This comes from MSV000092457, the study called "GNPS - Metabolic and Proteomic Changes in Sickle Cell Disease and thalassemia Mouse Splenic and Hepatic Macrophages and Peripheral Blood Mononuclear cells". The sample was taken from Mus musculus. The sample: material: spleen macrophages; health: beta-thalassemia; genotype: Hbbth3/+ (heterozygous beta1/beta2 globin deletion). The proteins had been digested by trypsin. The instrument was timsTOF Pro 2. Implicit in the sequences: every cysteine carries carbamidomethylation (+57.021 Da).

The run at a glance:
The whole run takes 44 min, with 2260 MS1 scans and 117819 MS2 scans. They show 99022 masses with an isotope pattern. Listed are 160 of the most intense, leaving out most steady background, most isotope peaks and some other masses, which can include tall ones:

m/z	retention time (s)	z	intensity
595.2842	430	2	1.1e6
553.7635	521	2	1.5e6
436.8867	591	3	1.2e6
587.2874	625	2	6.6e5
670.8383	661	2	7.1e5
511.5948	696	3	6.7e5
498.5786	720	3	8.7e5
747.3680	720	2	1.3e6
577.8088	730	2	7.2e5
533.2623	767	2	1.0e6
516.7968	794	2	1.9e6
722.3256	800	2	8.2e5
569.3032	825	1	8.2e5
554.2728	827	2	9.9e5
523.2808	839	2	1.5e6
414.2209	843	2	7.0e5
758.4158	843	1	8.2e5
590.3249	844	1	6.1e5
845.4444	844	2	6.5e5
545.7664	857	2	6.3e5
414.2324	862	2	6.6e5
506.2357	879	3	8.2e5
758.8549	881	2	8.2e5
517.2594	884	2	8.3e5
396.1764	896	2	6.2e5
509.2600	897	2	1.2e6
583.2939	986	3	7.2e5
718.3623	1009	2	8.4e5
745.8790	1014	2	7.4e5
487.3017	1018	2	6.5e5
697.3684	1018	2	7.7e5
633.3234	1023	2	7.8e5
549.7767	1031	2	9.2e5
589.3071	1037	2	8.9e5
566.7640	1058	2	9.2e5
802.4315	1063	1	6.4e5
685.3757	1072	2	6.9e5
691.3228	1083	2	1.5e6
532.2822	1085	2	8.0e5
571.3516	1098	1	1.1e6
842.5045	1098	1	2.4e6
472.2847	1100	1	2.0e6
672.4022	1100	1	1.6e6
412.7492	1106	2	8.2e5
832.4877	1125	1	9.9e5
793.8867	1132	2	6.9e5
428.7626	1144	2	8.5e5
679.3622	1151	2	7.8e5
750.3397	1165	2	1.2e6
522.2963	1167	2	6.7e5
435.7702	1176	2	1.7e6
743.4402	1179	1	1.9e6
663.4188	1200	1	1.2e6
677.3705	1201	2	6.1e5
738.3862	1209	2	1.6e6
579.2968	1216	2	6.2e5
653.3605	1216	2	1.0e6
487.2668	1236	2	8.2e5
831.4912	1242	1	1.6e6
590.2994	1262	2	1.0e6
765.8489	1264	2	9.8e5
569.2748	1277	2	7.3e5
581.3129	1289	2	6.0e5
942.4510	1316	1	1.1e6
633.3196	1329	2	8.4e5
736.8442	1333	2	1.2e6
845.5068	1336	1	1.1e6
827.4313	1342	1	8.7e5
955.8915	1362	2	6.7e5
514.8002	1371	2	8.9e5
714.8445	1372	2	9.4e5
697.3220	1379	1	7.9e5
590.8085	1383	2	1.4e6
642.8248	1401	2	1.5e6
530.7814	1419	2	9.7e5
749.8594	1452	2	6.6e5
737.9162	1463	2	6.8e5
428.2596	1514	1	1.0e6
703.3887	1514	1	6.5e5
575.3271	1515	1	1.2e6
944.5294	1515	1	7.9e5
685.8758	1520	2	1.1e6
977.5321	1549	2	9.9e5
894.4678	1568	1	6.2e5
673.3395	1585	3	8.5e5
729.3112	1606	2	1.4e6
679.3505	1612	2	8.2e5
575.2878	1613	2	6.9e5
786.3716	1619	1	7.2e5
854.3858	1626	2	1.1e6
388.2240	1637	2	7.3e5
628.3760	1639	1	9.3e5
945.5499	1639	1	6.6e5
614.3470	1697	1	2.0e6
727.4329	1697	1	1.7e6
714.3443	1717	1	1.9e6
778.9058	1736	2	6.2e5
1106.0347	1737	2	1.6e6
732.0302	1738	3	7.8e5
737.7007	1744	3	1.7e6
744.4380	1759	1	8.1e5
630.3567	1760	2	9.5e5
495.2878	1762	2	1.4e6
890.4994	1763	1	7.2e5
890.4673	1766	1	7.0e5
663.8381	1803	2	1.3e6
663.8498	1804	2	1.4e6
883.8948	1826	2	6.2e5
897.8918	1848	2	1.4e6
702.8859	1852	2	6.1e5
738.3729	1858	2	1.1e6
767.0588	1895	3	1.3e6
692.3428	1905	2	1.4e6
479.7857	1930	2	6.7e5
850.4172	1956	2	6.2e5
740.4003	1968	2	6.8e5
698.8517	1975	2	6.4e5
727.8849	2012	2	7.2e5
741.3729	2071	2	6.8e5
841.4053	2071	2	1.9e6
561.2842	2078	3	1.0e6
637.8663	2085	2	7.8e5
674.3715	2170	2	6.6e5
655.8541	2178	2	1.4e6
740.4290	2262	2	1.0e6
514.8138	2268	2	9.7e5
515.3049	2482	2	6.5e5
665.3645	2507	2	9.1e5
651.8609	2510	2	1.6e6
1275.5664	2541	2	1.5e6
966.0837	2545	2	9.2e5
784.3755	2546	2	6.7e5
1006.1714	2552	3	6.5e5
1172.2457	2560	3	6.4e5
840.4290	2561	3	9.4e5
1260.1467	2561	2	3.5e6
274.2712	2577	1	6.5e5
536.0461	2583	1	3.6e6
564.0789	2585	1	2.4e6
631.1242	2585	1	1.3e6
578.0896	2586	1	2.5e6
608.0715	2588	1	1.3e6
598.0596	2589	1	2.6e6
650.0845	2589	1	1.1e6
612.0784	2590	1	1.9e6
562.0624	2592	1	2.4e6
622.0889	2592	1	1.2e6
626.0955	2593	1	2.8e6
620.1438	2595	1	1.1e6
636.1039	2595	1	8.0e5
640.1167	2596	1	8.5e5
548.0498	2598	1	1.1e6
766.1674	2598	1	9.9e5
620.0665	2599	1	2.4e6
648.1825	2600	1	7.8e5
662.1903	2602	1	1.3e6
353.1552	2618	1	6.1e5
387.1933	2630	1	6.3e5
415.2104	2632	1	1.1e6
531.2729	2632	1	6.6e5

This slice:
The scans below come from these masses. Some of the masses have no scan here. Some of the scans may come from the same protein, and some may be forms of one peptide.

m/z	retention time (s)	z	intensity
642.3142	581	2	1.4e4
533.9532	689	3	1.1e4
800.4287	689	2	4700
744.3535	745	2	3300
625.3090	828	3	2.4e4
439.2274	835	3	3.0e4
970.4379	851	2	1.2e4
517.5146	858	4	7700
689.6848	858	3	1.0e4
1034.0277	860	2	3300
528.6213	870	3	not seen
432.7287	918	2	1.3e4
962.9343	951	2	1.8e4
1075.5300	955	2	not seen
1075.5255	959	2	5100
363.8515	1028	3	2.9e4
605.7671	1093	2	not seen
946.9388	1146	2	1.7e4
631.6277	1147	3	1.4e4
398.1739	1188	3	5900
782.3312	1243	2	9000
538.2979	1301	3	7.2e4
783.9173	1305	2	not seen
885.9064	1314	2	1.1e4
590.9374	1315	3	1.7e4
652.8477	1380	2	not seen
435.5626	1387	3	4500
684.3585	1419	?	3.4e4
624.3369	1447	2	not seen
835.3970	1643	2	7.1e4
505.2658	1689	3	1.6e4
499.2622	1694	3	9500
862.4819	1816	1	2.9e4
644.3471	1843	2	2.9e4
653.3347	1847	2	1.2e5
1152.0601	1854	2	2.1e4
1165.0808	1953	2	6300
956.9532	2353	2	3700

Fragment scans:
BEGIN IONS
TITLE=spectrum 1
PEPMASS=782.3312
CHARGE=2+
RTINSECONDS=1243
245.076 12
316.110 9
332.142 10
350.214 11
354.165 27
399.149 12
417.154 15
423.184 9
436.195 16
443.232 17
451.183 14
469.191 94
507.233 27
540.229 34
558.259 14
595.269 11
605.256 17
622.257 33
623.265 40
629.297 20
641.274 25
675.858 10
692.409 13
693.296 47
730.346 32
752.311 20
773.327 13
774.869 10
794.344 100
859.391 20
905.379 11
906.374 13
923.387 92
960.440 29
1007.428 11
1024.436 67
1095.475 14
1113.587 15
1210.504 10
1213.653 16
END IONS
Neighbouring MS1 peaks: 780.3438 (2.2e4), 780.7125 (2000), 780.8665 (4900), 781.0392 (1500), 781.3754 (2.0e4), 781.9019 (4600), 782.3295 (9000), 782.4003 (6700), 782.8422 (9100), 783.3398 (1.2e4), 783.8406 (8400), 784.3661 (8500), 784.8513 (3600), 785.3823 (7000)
Peptide: [Glu->pyro-Glu]-ELEDATETADAM[Oxidation]NR
Match confidence: likely, 75%
Close rivals: none found
Peak labels: internal ED 245.076, internal TET 332.142, b3 354.165, y3 436.195, y4-64 443.232, b4-18 451.183, b4 469.191, y4 507.233, b5 540.229, y5-64 558.259, y5 622.257, b6-18 623.265, y6-64 629.297, b6 641.274, y6 693.296, y7-64 730.346, b7-18 752.311, parent-18^2+ 773.327, y7 794.344, y8-64 859.391, y8-18 905.379, y8 923.387, y9-64 960.440, y9 1024.436, y10 1095.475, y11 1210.504

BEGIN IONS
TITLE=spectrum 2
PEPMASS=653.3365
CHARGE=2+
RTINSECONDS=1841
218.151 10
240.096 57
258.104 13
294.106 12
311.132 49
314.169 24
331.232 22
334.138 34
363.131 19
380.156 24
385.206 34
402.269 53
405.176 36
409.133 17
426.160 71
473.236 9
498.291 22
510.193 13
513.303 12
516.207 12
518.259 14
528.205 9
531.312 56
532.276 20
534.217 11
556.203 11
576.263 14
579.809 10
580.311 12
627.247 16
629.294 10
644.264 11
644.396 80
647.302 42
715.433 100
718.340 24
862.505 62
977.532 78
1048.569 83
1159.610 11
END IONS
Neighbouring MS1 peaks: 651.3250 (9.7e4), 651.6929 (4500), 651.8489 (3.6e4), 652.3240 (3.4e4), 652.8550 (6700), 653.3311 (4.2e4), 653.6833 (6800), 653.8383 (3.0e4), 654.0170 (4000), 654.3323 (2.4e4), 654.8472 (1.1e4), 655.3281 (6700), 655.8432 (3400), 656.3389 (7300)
Peptide: EQADFAIEALAK
Match confidence: probable, 90%
Close rivals: EQADFALEALAK (unlikely, 5%)
Peak labels for the leading candidate: y2 218.151, b2-18 240.096, b2 258.104, b3-18 311.132, internal AIE 314.169, y3 331.232, internal ADF 334.138, internal AIEA 385.206, y4 402.269, internal ADFA 405.176, b4-18 426.160, y5-18 513.303, y5 531.312, y11-18^2+ 579.809, y11-17^2+ 580.311, b6-18 644.264, y6 644.396, y7 715.433, y8 862.505, y9 977.532, y10 1048.569, y11-17 1159.610

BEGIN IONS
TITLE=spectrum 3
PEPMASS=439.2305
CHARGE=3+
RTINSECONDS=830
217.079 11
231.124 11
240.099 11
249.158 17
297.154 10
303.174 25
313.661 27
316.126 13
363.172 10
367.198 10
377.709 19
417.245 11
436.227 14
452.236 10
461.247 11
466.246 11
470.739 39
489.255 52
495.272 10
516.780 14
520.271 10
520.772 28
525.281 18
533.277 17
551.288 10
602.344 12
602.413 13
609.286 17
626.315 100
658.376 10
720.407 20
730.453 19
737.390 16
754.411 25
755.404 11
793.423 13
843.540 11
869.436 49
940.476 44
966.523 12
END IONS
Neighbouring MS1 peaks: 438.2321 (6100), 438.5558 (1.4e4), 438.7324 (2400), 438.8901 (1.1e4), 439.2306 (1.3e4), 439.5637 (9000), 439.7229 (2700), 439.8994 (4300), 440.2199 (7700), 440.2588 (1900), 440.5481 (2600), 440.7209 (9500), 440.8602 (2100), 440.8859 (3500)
Peptide: YLVADKHWQR
Match confidence: confident, 99%
Close rivals: none found
Peak labels: a2 249.158, y2 303.174, y4^2+ 313.661, y5^2+ 377.709, internal KHW 452.236, y7^2+ 470.739, y3 489.255, y8^2+ 520.271, y4-17 609.286, y4 626.315, y5-17 737.390, y5 754.411, y6 869.436, y7 940.476

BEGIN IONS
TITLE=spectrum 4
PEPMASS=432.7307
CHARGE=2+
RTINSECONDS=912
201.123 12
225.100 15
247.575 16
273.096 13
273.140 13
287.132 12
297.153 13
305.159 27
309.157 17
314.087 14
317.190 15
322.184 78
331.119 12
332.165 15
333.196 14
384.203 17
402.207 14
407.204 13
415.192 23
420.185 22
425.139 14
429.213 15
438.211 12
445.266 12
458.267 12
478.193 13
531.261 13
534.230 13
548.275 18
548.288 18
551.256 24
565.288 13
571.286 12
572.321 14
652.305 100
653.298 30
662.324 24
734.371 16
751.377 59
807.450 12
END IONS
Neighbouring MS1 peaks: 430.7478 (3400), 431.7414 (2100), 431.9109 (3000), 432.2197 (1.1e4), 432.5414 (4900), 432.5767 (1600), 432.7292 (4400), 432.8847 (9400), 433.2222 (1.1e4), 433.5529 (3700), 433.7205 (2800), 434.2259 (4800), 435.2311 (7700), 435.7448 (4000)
Peptide: IVTNDFR
Match confidence: probable, 95%
Close rivals: none found
Peak labels: y2-17 305.159, y2 322.184, y3-17 420.185, internal TNDF 478.193, y4-17 534.230, y4 551.256, y5 652.305, y6 751.377

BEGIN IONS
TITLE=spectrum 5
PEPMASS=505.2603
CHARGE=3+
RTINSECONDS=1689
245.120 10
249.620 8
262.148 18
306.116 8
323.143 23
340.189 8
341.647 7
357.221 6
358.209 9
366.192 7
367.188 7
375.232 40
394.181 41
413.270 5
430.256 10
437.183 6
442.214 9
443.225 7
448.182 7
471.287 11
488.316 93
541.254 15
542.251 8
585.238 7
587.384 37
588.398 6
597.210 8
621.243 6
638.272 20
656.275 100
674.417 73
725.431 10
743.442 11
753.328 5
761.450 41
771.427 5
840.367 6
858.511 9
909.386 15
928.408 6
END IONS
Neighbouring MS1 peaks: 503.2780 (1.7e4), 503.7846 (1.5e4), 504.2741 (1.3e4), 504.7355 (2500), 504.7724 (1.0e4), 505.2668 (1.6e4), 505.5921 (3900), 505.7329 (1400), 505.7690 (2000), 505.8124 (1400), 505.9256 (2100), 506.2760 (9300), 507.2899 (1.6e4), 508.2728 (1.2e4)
Peptide: AHNAFDPSSVLLSR
Match confidence: confident, 99%
Close rivals: none found
Peak labels: y2-17 245.120, y2 262.148, b3-17 306.116, b3 323.143, y3-18 357.221, y3-17 358.209, y3 375.232, b4 394.181, internal NAFD 448.182, y4-17 471.287, y4 488.316, b5 541.254, y5 587.384, b6-18 638.272, b6 656.275, y6 674.417, y7-18 743.442, b7 753.328, y7 761.450, b8 840.367, y8 858.511, b9-18 909.386

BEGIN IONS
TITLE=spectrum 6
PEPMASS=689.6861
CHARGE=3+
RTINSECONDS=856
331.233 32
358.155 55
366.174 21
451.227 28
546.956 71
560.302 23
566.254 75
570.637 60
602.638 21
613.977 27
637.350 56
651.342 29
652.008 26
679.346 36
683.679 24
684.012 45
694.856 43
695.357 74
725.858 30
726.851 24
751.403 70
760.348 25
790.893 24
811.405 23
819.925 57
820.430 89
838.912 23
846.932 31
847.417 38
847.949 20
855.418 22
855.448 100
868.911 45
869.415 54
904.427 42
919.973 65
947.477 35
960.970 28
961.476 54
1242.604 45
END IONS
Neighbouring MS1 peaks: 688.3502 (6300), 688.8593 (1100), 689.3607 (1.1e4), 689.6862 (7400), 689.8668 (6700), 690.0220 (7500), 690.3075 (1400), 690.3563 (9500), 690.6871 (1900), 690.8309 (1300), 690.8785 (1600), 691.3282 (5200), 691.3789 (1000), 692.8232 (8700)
Peptide: DLEAHIDTANKNREEAIK
Match confidence: confident, 99%
Close rivals: none found
Peak labels: y3 331.233, b3 358.155, internal HID 366.174, internal LEAH 451.227, b5 566.254, y15^3+ 570.637, y11^2+ 637.350, a6 651.342, b6 679.346, parent-18^3+ 683.679, parent-17^3+ 684.012, y12^2+ 694.856, y13^2+ 751.403, y14-17^2+ 811.405, y14^2+ 819.925, y14^2+ iso1 820.430, y15-17^2+ 846.932, y15^2+ 855.448, b15^2+ 868.911, b15^2+ iso1 869.415, b16^2+ 904.427, y16^2+ 919.973, b17^2+ 960.970, b17^2+ iso1 961.476

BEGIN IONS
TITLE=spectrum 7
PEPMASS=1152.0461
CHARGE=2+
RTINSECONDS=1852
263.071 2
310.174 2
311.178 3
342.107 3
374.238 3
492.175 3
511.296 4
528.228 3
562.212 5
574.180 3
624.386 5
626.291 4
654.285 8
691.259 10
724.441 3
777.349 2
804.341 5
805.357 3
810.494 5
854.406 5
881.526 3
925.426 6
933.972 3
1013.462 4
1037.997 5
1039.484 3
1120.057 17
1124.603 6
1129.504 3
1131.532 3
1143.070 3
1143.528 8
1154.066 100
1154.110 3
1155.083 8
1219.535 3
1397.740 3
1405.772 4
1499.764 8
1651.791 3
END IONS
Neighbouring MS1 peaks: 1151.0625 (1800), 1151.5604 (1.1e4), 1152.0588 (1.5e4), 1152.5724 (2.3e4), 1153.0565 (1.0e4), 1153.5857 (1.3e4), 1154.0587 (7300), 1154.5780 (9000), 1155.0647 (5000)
Peptide: no confident match

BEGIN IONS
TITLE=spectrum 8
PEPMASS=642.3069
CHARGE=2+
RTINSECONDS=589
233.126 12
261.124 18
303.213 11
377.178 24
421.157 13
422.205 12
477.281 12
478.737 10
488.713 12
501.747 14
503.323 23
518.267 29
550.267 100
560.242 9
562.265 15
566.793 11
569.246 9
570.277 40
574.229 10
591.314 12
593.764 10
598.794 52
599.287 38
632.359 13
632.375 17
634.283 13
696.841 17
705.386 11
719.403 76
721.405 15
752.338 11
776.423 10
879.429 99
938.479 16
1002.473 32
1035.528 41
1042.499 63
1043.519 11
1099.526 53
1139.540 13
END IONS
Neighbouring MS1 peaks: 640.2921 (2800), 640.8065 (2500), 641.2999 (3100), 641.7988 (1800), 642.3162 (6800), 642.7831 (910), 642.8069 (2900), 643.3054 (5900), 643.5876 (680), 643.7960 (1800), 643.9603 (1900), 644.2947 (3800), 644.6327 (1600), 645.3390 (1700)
Peptide: SGPYCSESIRK
Match confidence: confident, 99%
Close rivals: none found
Peak labels: internal PY-28 233.126, internal PY 261.124, y2 303.213, y4 503.323, b10-18^2+ 560.242, b10^2+ 569.246, y9^2+ 570.277, y10^2+ 598.794, y5 632.375, y6 719.403, y7 879.429, y8 1042.499, y9 1139.540

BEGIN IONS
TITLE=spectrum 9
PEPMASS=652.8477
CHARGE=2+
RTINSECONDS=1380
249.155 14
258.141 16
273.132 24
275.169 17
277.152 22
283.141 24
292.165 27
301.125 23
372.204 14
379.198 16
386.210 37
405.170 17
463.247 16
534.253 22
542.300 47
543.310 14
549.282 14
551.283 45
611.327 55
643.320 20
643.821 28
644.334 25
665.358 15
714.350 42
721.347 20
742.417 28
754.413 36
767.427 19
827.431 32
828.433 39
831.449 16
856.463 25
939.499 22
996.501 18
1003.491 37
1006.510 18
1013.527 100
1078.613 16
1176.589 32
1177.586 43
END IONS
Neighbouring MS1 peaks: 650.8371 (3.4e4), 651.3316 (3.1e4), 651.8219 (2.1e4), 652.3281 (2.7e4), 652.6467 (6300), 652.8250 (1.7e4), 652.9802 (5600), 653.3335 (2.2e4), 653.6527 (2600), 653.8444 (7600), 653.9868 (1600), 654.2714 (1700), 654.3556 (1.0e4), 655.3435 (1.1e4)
Peptide: KYSVLYFEQK
Match confidence: confident, 99%
Close rivals: none found
Peak labels: y2-17 258.141, y2 275.169, internal LY 277.152, b2 292.165, b3 379.198, y4-17 534.253, y4 551.283, parent-17^2+ 644.334, y5 714.350, b6 754.413, y6 827.431, y8-17 996.501, y8 1013.527, y9 1176.589, y9 iso1 1177.586

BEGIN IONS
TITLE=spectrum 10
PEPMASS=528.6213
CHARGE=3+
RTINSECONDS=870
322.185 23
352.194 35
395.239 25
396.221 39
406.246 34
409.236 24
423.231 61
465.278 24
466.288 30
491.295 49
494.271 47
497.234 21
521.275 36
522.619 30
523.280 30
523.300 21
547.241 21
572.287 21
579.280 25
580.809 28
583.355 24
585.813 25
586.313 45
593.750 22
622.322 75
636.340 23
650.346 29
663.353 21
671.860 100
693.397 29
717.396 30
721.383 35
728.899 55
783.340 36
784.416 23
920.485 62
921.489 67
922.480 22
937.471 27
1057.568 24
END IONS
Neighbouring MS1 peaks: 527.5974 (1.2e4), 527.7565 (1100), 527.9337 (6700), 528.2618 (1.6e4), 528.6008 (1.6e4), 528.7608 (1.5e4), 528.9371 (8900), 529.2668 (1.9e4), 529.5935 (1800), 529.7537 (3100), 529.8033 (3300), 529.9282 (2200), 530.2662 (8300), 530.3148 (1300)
Peptide: QIATLHAQVTDMKK
Match confidence: confident, 99%
Close rivals: none found
Peak labels: internal LHA 322.185, y6-18^2+ 352.194, b4-18 396.221, y3 406.246, b8-18^2+ 423.231, y4 521.275, parent-18^3+ 522.619, b10-18^2+ 523.300, b11-18^2+ 580.809, y10^2+ 585.813, y5 622.322, y11^2+ 636.340, y12-17^2+ 663.353, y12^2+ 671.860, b7-18 717.396, y6 721.383, y8 920.485, y8 iso1 921.489

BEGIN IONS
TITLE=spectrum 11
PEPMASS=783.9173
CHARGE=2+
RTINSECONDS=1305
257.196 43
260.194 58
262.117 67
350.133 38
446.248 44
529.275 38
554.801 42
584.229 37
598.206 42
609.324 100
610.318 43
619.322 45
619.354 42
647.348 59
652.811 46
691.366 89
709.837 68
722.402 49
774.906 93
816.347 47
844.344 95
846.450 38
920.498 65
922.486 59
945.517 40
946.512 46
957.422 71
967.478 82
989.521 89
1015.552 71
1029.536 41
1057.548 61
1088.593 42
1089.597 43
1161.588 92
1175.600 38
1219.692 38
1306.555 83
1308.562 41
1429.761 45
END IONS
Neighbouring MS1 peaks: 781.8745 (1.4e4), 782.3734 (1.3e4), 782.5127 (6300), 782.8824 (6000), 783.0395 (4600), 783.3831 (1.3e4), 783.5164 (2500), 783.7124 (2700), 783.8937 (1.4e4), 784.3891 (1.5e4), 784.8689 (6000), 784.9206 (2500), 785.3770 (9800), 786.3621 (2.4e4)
Peptide: Q[Ammonia-loss]IATLHAQVTDMKK
Match confidence: unlikely, 35%
Close rivals: none found
Peak labels: y2-18 257.196, y9^2+ 529.275, a6 619.354, b6 647.348, parent-18^2+ 774.906, b8 846.450, y8 920.498, b9 945.517, b9 iso1 946.512, b10-17 1029.536, y9 1057.548, b11 1161.588

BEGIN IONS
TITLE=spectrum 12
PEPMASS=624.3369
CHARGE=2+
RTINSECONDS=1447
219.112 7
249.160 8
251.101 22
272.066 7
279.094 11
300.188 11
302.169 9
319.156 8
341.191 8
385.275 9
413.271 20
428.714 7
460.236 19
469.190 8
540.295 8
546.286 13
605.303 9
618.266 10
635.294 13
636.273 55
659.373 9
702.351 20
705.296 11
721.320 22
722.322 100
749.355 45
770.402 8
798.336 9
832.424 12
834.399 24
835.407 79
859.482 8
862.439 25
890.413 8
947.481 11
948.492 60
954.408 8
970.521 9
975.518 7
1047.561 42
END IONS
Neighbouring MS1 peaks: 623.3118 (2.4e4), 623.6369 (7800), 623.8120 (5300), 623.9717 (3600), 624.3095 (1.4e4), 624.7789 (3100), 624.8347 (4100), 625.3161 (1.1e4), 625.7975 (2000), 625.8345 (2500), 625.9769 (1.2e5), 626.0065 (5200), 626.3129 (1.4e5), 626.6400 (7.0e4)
Peptide: SIVLLSQCTAR
Match confidence: confident, 99%
Close rivals: none found
Peak labels: b3 300.188, b4 413.271, y5-17 618.266, y5 635.294, y6-17 705.296, y6 722.322, y7 835.407, y8 948.492, y9 1047.561

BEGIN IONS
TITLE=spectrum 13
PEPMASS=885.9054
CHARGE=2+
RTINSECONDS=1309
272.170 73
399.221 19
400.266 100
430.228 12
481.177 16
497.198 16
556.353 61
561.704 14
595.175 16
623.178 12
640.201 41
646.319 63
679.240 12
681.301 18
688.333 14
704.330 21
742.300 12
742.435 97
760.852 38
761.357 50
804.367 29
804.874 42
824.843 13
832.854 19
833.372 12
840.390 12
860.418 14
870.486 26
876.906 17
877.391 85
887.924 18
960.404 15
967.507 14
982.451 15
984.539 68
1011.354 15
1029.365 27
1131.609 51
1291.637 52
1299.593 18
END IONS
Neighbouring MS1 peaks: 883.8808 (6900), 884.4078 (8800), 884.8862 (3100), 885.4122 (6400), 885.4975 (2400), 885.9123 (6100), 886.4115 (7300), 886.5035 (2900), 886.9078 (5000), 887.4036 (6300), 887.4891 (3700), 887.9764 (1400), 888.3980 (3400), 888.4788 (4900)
Peptide: YSNDCFNQWGVKPR
Match confidence: confident, 99%
Close rivals: none found
Peak labels: y2 272.170, y3 400.266, y5 556.353, b5-17 623.178, b5 640.201, y10^2+ 646.319, y6 742.435, y12^2+ 760.852, y12^2+ iso1 761.357, y13^2+ 804.367, y13^2+ iso1 804.874, y7 870.486, parent-18^2+ 876.906, parent-17^2+ 877.391, y8-17 967.507, y8 984.539, b8-18 1011.354, b8 1029.365, y9 1131.609, y10 1291.637

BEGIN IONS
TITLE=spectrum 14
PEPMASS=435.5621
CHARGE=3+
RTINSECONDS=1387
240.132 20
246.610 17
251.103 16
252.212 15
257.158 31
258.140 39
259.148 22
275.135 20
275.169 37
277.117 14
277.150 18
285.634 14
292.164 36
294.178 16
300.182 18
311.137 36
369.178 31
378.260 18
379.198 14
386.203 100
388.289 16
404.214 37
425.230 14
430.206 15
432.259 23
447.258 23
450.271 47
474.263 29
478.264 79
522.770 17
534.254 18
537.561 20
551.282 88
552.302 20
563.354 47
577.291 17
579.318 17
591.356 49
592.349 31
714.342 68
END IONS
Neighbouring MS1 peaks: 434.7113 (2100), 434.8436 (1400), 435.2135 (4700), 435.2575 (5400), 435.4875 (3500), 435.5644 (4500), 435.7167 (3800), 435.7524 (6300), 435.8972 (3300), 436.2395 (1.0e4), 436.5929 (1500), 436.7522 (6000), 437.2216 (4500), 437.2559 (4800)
Same neutral mass as scan 9, at another charge and at about the same time. Recurring here: that scan's b2, b3, y2, y4 and y5.
Peptide: KYSVLYFEQK
Match confidence: confident, 99%
Close rivals: none found
Peak labels: internal YS 251.103, y2-17 258.140, b2-17 275.135, y2 275.169, internal FE 277.117, b2 292.164, internal YF 311.137, b3 379.198, y3-18 386.203, y3 404.214, a4 450.271, b4 478.264, y4-17 534.254, y4 551.282, a5 563.354, b5 591.356, y5 714.342

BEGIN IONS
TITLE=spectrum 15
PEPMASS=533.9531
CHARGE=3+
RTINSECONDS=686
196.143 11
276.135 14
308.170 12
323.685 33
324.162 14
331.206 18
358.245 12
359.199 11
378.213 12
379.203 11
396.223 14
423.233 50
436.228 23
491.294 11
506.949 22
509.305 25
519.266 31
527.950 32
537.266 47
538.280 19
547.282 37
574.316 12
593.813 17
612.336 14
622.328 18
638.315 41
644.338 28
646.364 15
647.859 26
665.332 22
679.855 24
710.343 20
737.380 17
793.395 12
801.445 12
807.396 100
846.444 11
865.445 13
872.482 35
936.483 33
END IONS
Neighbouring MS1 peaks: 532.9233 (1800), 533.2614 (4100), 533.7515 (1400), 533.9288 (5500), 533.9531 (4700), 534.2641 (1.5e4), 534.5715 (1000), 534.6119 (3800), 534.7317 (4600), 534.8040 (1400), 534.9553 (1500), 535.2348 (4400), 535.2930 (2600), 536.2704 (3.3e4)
Compared with scan 10, this peptide measures about 16.00 Da heavier. Shifted by that mass, divided by the ion's charge: that scan's y4 to 537.266, y5 to 638.315, y6 to 737.380, y8 to 936.483, y10^2+ to 593.813.
Peptide: QIATLHAQVTDM[Oxidation]KK
Match confidence: confident, 99%
Close rivals: none found
Peak labels: internal M[Oxidation]K 276.135, b6-18^2+ 323.685, y3-64 358.245, b7-18^2+ 359.199, b4-18 396.223, b8-18^2+ 423.233, internal HAQV 436.228, b5-18 509.305, y4-18 519.266, parent-18^3+ 527.950, y4 537.266, y5-64 574.316, y10^2+ 593.813, y11-64^2+ 612.336, y5 638.315, y11^2+ 644.338, b6-18 646.364, y12-64^2+ 647.859, y12^2+ 679.855, y6 737.380, y7-64 801.445, b8-17 846.444, y7 865.445, y8-64 872.482, y8 936.483

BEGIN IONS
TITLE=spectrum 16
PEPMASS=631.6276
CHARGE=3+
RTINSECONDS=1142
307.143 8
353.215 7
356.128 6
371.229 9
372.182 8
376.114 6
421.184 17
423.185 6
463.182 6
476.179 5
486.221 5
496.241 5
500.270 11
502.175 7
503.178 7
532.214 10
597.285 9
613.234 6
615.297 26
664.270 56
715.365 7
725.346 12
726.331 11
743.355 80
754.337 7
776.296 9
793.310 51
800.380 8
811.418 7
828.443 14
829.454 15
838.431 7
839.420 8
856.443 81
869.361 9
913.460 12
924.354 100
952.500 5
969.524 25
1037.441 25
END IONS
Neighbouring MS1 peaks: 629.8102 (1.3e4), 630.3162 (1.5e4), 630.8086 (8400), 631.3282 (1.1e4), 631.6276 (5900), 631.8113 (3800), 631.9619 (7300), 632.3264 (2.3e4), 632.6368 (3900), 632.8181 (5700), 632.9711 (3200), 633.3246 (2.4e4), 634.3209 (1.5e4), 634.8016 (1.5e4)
Peptide: KLEEDQIIMEDQNCK
Match confidence: confident, 99%
Close rivals: none found
Peak labels: y2 307.143, b3-18 353.215, b3 371.229, b6^2+ 372.182, internal MED 376.114, y3 421.184, internal EDQI 486.221, b4 500.270, internal EEDQ 502.175, y4-17 532.214, b5-18 597.285, b5 615.297, y5 664.270, a6 715.365, b6-18 725.346, b6-17 726.331, b6 743.355, y6 793.310, a7 828.443, b7-18 838.431, b7-17 839.420, b7 856.443, y7 924.354, b8-17 952.500, b8 969.524, y8 1037.441

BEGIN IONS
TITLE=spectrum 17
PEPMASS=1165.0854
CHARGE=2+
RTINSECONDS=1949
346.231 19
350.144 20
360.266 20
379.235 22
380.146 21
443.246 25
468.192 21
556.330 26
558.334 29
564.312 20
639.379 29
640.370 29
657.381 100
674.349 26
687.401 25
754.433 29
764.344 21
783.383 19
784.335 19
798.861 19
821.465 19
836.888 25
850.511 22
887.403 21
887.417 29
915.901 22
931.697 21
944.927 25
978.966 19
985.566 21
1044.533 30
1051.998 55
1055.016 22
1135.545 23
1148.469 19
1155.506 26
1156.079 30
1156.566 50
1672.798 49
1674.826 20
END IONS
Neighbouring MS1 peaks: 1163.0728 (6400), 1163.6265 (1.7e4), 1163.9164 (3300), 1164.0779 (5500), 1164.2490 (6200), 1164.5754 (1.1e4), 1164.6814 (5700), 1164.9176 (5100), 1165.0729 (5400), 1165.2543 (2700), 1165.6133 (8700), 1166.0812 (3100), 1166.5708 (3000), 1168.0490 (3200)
Peptide: LLESLTPLCEEDNQAQEIVK
Match confidence: probable, 90%
Close rivals: none found
Peak labels: b4 443.246, b5 556.330, b6-18 639.379, b6 657.381, y6 687.401, b7 754.433, y14^2+ 836.888, y15^2+ 887.417, y17-17^2+ 978.966, y9 1044.533, y18^2+ 1051.998, parent-18^2+ 1156.079, parent-17^2+ 1156.566, y14 1672.798

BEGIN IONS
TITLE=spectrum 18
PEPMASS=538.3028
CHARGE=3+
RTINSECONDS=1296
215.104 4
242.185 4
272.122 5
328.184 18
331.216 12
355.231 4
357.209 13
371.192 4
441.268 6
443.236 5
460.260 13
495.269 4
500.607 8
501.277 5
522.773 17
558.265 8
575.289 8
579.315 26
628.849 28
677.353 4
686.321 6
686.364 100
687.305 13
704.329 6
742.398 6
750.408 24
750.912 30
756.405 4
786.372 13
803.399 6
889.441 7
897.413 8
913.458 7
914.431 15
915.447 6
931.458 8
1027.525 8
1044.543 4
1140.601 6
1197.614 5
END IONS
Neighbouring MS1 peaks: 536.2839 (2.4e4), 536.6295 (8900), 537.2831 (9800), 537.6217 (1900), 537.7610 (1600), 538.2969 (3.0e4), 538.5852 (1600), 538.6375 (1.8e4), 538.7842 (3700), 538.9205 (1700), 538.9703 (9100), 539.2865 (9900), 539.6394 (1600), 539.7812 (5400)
Peptide: LKDVLLQVEDERR
Match confidence: confident, 99%
Close rivals: none found
Peak labels: internal DV 215.104, b2 242.185, internal DVL 328.184, y2 331.216, internal LLQ 355.231, b3 357.209, internal DVLL 441.268, y3-17 443.236, y3 460.260, y12^3+ 500.607, y8^2+ 522.773, y4-17 558.265, y4 575.289, y9^2+ 579.315, y10^2+ 628.849, y11-18^2+ 677.353, y5-18 686.321, y11^2+ 686.364, y5-17 687.305, y5 704.329, y12^2+ 750.408, y12^2+ iso1 750.912, y6-17 786.372, y6 803.399, y7-17 914.431, y7 931.458, y8-17 1027.525, y8 1044.543, y9-17 1140.601

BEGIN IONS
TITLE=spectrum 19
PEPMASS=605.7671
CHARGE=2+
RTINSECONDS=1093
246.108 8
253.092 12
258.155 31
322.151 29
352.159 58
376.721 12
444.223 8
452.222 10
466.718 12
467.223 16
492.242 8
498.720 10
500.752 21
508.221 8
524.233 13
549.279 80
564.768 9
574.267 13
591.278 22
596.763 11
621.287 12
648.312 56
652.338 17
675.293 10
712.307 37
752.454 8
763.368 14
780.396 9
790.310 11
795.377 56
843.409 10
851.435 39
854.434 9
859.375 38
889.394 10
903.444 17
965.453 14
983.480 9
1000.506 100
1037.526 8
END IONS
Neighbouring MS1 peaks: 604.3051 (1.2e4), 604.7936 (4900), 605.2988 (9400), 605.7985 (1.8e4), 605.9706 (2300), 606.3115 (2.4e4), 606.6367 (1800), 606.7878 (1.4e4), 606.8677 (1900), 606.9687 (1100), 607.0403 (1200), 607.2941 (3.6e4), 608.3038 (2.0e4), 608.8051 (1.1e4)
Peptide: VDHFGFADM[Oxidation]R
Match confidence: confident, 99%
Close rivals: none found
Peak labels: y2-64 258.155, y2 322.151, b3 352.159, y4-64 444.223, y8-64^2+ 466.718, y8^2+ 498.720, y4 508.221, parent-18^2+ 596.763, y6-64 648.312, y6 712.307, y7-64 795.377, y7 859.375, b8 889.394

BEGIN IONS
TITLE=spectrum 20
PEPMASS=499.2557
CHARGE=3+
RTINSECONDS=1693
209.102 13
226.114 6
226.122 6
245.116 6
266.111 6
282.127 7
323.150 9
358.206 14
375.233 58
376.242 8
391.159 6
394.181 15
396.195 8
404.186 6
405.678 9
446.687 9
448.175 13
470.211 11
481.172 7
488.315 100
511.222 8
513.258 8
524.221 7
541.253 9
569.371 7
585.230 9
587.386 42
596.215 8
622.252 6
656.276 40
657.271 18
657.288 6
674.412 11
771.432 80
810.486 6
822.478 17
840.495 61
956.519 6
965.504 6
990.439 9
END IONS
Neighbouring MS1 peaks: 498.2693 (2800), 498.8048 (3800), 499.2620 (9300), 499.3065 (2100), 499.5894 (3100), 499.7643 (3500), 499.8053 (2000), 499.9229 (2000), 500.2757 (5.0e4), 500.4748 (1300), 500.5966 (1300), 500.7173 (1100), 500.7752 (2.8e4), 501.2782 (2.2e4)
Compared with scan 5, the neutral mass is about 18.01 Da lighter. Shared peaks include that scan's b3, b4, b5, b6, y3, y4, y5 and y6. Moved by the same mass: scan 5's y8 to 840.495.
Peptide: AHNAFDPS[Dehydrated]SVLLSR
Match confidence: likely, 80%
Close rivals: AHNAFDPSS[Dehydrated]VLLSR (unlikely, 10%)
Peak labels for the leading candidate: b2 209.102, b3 323.150, y3-17 358.206, y3 375.233, b4 394.181, b9-17^2+ 446.687, internal HNAF 470.211, y4 488.315, a5 513.258, b5-17 524.221, b5 541.253, y5-18 569.371, y5 587.386, b6 656.276, y6 674.412, y8-18 822.478, y8 840.495, b10-18 990.439

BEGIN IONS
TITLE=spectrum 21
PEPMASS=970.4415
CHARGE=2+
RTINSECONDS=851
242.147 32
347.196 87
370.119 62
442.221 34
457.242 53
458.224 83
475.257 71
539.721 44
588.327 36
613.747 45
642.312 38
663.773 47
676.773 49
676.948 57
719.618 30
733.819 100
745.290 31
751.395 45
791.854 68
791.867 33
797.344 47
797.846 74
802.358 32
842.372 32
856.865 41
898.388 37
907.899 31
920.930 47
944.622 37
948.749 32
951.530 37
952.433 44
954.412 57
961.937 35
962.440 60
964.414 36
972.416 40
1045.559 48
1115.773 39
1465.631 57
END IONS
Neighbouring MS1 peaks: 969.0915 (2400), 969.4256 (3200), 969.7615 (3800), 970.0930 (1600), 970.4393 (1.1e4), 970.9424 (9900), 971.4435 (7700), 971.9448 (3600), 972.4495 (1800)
Peptide: VEEEEERCQYLQAEK
Match confidence: probable, 90%
Close rivals: none found
Peak labels: y3 347.196, y4-18 457.242, y4-17 458.224, y4 475.257, y5 588.327, b10^2+ 676.773, b6 745.290, y6 751.395, y12^2+ 791.867, b12^2+ 797.344, b12^2+ iso1 797.846, parent-17^2+ 961.937, parent-17^2+ iso1 962.440, b11 1465.631

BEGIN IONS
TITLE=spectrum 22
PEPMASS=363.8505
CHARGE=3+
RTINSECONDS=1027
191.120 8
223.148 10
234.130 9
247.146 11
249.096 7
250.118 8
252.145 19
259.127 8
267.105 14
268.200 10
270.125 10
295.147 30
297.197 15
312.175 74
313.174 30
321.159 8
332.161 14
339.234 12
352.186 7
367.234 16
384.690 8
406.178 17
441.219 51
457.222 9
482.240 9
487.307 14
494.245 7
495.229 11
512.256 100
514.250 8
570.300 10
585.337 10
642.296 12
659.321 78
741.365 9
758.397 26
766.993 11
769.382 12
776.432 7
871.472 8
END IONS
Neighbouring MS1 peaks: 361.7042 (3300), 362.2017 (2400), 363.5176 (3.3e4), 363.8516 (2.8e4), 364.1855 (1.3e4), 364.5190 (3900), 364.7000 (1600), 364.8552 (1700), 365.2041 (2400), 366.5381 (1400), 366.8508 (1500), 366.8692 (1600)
Peptide: AM[Oxidation]LVFAEHR
Match confidence: confident, 99%
Close rivals: none found
Peak labels: internal EH-18 249.096, internal EH 267.105, y2-17 295.147, y2 312.175, y5-18^2+ 321.159, b3 332.161, b4-64 367.234, y3 441.219, y4-18 494.245, y4-17 495.229, y4 512.256, b6-64 585.337, y5-17 642.296, y5 659.321, y6-17 741.365, y6 758.397, y7 871.472

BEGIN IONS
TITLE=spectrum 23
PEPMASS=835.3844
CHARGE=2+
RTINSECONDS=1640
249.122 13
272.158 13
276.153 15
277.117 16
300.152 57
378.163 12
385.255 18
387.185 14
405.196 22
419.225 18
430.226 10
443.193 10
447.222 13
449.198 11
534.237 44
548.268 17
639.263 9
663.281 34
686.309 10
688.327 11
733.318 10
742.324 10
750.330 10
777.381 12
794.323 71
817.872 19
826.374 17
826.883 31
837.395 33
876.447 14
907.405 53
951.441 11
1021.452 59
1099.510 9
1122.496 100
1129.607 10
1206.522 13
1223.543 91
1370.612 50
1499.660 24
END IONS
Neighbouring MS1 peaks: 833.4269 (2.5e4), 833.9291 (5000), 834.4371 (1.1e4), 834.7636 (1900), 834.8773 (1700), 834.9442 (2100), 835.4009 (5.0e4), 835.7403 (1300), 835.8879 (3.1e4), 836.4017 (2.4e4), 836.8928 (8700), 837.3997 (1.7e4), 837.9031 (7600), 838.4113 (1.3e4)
Peptide: VAEFTTNLMEEEEK
Match confidence: confident, 99%
Close rivals: none found
Peak labels: internal FT 249.122, a3 272.158, y2 276.153, internal EF 277.117, b3 300.152, internal EFT 378.163, y3-18 387.185, y3 405.196, a4 419.225, internal TTNL 430.226, b4 447.222, y4 534.237, b5 548.268, y5 663.281, y12^2+ 750.330, y6 794.323, parent-18^2+ 826.374, parent-18^2+ iso1 826.883, b8 876.447, y7 907.405, y8 1021.452, y9 1122.496, y10-17 1206.522, y10 1223.543, y11 1370.612, y12 1499.660

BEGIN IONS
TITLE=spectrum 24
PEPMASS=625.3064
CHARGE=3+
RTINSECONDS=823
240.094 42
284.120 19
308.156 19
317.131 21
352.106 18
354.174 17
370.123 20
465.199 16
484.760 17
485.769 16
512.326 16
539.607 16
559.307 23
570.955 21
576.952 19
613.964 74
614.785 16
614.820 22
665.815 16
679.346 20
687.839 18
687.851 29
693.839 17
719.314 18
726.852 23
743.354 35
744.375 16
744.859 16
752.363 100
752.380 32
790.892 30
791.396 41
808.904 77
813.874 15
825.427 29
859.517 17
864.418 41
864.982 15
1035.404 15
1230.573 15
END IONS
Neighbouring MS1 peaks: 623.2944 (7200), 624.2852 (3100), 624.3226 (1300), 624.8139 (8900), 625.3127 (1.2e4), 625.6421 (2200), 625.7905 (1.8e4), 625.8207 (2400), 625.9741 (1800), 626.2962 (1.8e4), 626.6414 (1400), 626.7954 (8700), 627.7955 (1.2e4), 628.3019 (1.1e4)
Peptide: EQLEEEEEAKRNLEK
Match confidence: probable, 90%
Close rivals: none found
Peak labels: b2-18 240.094, b3-17 354.174, y8-17^2+ 485.769, y10-17^2+ 614.820, y11-17^2+ 679.346, y11^2+ 687.851, b12^2+ 743.354, y12^2+ 752.363, b13-18^2+ 790.892, b13-18^2+ iso1 791.396, y13^2+ 808.904, b14^2+ 864.418

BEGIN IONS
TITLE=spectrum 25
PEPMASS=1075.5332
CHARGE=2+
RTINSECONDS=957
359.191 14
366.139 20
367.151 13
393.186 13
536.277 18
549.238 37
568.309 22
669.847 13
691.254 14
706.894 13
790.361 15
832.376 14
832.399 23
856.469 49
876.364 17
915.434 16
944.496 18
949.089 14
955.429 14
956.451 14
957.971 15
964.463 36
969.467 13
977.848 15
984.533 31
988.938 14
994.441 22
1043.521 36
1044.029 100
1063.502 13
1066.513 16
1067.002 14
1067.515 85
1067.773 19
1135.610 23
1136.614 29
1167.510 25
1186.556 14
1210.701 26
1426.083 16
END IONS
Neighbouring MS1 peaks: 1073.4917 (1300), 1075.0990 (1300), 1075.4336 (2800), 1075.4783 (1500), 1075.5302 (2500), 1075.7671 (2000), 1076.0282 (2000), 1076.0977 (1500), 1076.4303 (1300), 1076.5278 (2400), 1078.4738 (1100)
Peptide: LKKLEEDQIIM[Oxidation]EDQNCK
Match confidence: probable, 90%
Close rivals: none found
Peak labels: y4 549.238, b7 856.469, b8 984.533, parent-64^2+ 1043.521, parent-18^2+ 1066.513, parent-17^2+ 1067.002, b10 1210.701

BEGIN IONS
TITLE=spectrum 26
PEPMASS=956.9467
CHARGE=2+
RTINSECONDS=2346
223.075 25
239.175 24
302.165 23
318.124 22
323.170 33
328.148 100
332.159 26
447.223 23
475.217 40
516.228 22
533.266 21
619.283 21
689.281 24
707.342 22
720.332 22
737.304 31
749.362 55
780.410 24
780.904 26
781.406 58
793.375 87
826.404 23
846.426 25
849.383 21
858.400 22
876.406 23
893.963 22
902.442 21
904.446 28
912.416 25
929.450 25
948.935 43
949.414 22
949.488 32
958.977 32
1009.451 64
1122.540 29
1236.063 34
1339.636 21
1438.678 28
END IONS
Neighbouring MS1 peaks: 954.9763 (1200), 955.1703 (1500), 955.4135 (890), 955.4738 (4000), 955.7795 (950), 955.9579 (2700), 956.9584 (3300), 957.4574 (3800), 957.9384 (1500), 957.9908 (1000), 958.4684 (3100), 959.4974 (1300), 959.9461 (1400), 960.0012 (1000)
Peptide: [Formyl]-VAEFTTNLMEEEEKSK
Match confidence: possible, 40%
Close rivals: none found
Peak labels: b3 328.148, a4 447.223, b4 475.217, internal EEEK 516.228, y6 749.362, y13^2+ 793.375, y14-17^2+ 849.383, b8 904.446, y8 1009.451, y9 1122.540, y12 1438.678

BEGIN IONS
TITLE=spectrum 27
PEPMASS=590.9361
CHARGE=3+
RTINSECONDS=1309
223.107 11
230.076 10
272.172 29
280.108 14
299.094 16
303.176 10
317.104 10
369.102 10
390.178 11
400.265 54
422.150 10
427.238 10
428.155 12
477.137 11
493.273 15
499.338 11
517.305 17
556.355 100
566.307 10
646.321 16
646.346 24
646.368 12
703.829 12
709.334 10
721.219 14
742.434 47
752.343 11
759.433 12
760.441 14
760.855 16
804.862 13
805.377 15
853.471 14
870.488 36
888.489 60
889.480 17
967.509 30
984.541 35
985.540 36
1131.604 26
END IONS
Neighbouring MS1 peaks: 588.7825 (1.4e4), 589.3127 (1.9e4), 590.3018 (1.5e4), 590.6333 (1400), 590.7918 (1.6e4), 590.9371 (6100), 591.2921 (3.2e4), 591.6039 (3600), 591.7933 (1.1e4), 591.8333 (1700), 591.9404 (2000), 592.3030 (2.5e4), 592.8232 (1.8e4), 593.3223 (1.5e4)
The same neutral mass as scan 13, at another charge and at about the same time. Recurring here: that scan's y3, y5, y6, y7, y8, y9, y10^2+ and y12^2+.
Peptide: YSNDCFNQWGVKPR
Match confidence: confident, 99%
Close rivals: none found
Peak labels: a2 223.107, internal ND 230.076, y2 272.172, internal FNQ 390.178, y3 400.265, internal CFN 422.150, y7-17^2+ 427.238, internal SNDC 477.137, y4 499.338, y5 556.355, y9^2+ 566.307, y10^2+ 646.321, y11^2+ 703.829, y6 742.434, y12-17^2+ 752.343, y12^2+ 760.855, y7-17 853.471, y7 870.488, y8-17 967.509, y8 984.541, y8 iso1 985.540, y9 1131.604

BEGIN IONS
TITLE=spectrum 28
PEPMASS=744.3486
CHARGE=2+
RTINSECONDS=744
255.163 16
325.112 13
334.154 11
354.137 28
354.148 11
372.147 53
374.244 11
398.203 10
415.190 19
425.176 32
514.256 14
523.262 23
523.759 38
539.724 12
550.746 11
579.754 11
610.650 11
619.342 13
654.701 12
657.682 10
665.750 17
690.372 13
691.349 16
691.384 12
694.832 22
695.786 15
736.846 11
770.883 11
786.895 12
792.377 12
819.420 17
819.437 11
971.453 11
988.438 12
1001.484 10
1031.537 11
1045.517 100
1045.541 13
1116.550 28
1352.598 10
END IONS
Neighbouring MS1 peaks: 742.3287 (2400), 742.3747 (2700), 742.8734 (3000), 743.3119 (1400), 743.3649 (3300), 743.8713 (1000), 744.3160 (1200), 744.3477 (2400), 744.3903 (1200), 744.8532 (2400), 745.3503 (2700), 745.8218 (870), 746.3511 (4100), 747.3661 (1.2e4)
Peptide: ENQAPEEAGTSGLGK
Match confidence: probable, 90%
Close rivals: none found
Peak labels: b3-18 354.137, b3 372.147, y4 374.244, b4-18 425.176, y11-18^2+ 514.256, y11^2+ 523.262, y7 619.342, y8 690.372, y9 819.420, y11 1045.517, y12 1116.550

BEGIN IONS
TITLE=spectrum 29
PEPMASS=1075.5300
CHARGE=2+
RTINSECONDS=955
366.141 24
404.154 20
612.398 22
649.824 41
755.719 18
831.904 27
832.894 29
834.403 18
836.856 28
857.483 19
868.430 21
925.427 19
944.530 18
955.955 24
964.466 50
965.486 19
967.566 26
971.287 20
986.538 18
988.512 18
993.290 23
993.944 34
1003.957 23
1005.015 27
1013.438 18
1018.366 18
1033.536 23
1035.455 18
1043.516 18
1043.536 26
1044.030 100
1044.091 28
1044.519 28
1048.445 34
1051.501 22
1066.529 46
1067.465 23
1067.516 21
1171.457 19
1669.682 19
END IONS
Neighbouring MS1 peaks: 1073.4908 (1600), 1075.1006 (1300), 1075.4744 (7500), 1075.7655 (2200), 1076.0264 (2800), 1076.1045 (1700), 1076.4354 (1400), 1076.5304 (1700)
Peptide: LKKLEEDQIIM[Oxidation]EDQNCK
Match confidence: possible, 60%
Close rivals: ASVETQPGNEASRELLHSQP (unlikely, 5%)
Peak labels for the leading candidate: y3-17 404.154, b5 612.398, b16-17^2+ 993.944, parent-18^2+ 1066.529

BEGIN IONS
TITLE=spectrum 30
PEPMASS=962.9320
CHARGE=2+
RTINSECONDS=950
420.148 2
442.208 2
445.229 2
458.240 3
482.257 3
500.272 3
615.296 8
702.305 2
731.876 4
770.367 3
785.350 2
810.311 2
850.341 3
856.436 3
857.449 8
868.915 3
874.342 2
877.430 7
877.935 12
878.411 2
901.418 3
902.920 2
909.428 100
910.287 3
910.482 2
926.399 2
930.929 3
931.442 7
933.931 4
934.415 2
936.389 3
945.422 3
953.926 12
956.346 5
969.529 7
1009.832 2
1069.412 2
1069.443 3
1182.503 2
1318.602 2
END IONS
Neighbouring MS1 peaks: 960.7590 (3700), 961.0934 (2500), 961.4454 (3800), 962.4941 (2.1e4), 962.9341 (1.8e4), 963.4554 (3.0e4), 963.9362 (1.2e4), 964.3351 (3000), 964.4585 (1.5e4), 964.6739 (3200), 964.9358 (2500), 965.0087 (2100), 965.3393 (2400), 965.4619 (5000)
Peptide: KLEEDQIIM[Dioxidation]EDQNCK
Match confidence: unlikely, 35%
Close rivals: none found
Peak labels: b4-18 482.257, b4 500.272, b5 615.296, b7 856.436, parent-18^2+ 953.926, y7 956.346, b8 969.529, y8 1069.443, y9 1182.503

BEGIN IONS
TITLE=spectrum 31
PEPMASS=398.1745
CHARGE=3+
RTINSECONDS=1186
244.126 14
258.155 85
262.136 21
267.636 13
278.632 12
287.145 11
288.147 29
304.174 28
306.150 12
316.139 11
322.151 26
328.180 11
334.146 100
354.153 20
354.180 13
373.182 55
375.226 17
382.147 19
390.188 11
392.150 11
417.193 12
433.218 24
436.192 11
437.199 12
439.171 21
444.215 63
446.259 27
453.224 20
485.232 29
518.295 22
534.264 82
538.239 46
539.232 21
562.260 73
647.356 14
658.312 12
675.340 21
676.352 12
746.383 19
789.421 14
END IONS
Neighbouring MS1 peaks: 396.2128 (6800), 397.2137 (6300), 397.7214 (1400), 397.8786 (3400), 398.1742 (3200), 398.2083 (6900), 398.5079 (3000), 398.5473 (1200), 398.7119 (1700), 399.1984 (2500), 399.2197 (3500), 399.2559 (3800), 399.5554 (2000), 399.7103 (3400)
Peptide: unknown

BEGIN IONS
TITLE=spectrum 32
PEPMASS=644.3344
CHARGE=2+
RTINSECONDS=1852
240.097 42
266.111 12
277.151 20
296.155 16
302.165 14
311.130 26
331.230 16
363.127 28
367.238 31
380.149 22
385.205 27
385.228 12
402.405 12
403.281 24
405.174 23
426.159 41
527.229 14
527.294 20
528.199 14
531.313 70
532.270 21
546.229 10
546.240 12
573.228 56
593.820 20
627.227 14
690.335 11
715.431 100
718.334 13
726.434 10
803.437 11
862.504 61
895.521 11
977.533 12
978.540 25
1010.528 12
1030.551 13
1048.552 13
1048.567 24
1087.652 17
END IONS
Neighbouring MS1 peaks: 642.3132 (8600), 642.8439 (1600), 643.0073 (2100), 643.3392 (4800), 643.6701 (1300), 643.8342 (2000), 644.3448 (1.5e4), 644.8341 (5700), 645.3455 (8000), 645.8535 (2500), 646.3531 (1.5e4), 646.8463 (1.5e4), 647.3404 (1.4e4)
Compared with scan 2, this peptide measures about 18.00 Da lighter. Recurring here: scan 2's y3, y5, y7, y8, y9 and y10. Moved by the same mass: that scan's b2 to 240.097.
Peptide: [Glu->pyro-Glu]-EQADFAIEALAK
Match confidence: likely, 65%
Close rivals: [Glu->pyro-Glu]-EQADFALEALAK (unlikely, 10%)
Peak labels for the leading candidate: b2 240.097, b3 311.130, y3 331.230, internal AIEA 385.205, internal ADFA 405.174, b4 426.159, y5 531.313, b5 573.228, y7 715.431, y8 862.504, y9 977.533, y10-18 1030.551, y10 1048.567

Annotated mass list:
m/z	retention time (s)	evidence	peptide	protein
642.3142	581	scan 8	SGPYCSESIRK	Prcp
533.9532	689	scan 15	QIATLHAQVTDM[Oxidation]KK	Myh9
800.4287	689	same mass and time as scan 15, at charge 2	QIATLHAQVTDM[Oxidation]KK	Myh9
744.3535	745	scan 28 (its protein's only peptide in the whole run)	ENQAPEEAGTSGLGK	Pclaf (rests on one peptide)
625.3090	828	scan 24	EQLEEEEEAKRNLEK	Myh9
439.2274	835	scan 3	YLVADKHWQR	Prcp
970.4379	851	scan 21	VEEEEERCQYLQAEK	Myh9
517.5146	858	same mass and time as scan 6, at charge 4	DLEAHIDTANKNREEAIK	Myh9
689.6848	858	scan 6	DLEAHIDTANKNREEAIK	Myh9
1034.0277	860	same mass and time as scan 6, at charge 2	DLEAHIDTANKNREEAIK	Myh9
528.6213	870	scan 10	QIATLHAQVTDMKK	Myh9
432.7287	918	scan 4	IVTNDFR	Prcp
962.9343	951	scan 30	KLEEDQIIM[Dioxidation]EDQNCK (only a guess)	Myh9, if the peptide is right
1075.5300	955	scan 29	LKKLEEDQIIM[Oxidation]EDQNCK (uncertain)	Myh9, if the peptide is right
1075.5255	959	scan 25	LKKLEEDQIIM[Oxidation]EDQNCK	Myh9
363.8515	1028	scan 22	AM[Oxidation]LVFAEHR	Prcp
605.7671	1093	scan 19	VDHFGFADM[Oxidation]R	Prcp
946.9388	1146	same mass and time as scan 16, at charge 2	KLEEDQIIMEDQNCK	Myh9
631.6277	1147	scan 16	KLEEDQIIMEDQNCK	Myh9
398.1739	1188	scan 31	no label	-
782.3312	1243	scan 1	[Glu->pyro-Glu]-ELEDATETADAM[Oxidation]NR (uncertain)	Myh9, if the peptide is right
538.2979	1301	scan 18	LKDVLLQVEDERR	Myh9
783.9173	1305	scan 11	Q[Ammonia-loss]IATLHAQVTDMKK (only a guess)	Myh9, if the peptide is right
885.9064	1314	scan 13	YSNDCFNQWGVKPR	Prcp
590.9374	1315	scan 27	YSNDCFNQWGVKPR	Prcp
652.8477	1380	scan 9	KYSVLYFEQK	Prcp
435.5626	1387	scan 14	KYSVLYFEQK	Prcp
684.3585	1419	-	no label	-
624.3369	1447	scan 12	SIVLLSQCTAR	Irag2
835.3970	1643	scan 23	VAEFTTNLMEEEEK	Myh9
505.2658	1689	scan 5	AHNAFDPSSVLLSR	Prcp
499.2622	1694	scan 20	AHNAFDPS[Dehydrated]SVLLSR (site uncertain)	Prcp
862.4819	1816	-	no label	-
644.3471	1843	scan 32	[Glu->pyro-Glu]-EQADFAIEALAK (uncertain)	Myh9 (or a close relative), if the peptide is right
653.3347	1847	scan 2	EQADFAIEALAK	Myh9 (or a close relative)
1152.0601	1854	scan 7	no label	-
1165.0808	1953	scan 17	LLESLTPLCEEDNQAQEIVK	Irag2
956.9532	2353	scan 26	[Formyl]-VAEFTTNLMEEEEKSK (only a guess)	Myh9, if the peptide is right

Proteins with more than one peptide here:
- Scans 2, 6, 10, 15, 16, 18, 21, 23, 24 and 25: 9 peptides of Myosin-9 (Myh9, Q8VDD5). These scans cover residues 408-419, 924-938, 973-989, 1001-1014, 1343-1371, 1621-1638 and 1844-1856 of its 1960 residues. 1 of the peptides could also come from a close relative. Scans 1, 11, 26, 29, 30 and 32 may belong here too.
- Scans 3, 4, 5, 8, 9, 13, 14, 19, 20, 22 and 27: 8 peptides of Lysosomal Pro-X carboxypeptidase (Prcp, Q7TMR0). These scans cover residues 45-64, 70-79, 113-121, 219-225, 227-237, 388-401 and 459-472 of its 491 residues.
- Scans 12 and 17: 2 peptides of Inositol 1,4,5-triphosphate receptor associated 2 (Irag2, Q60664). These scans cover residues 240-259 and 264-274 of its 539 residues.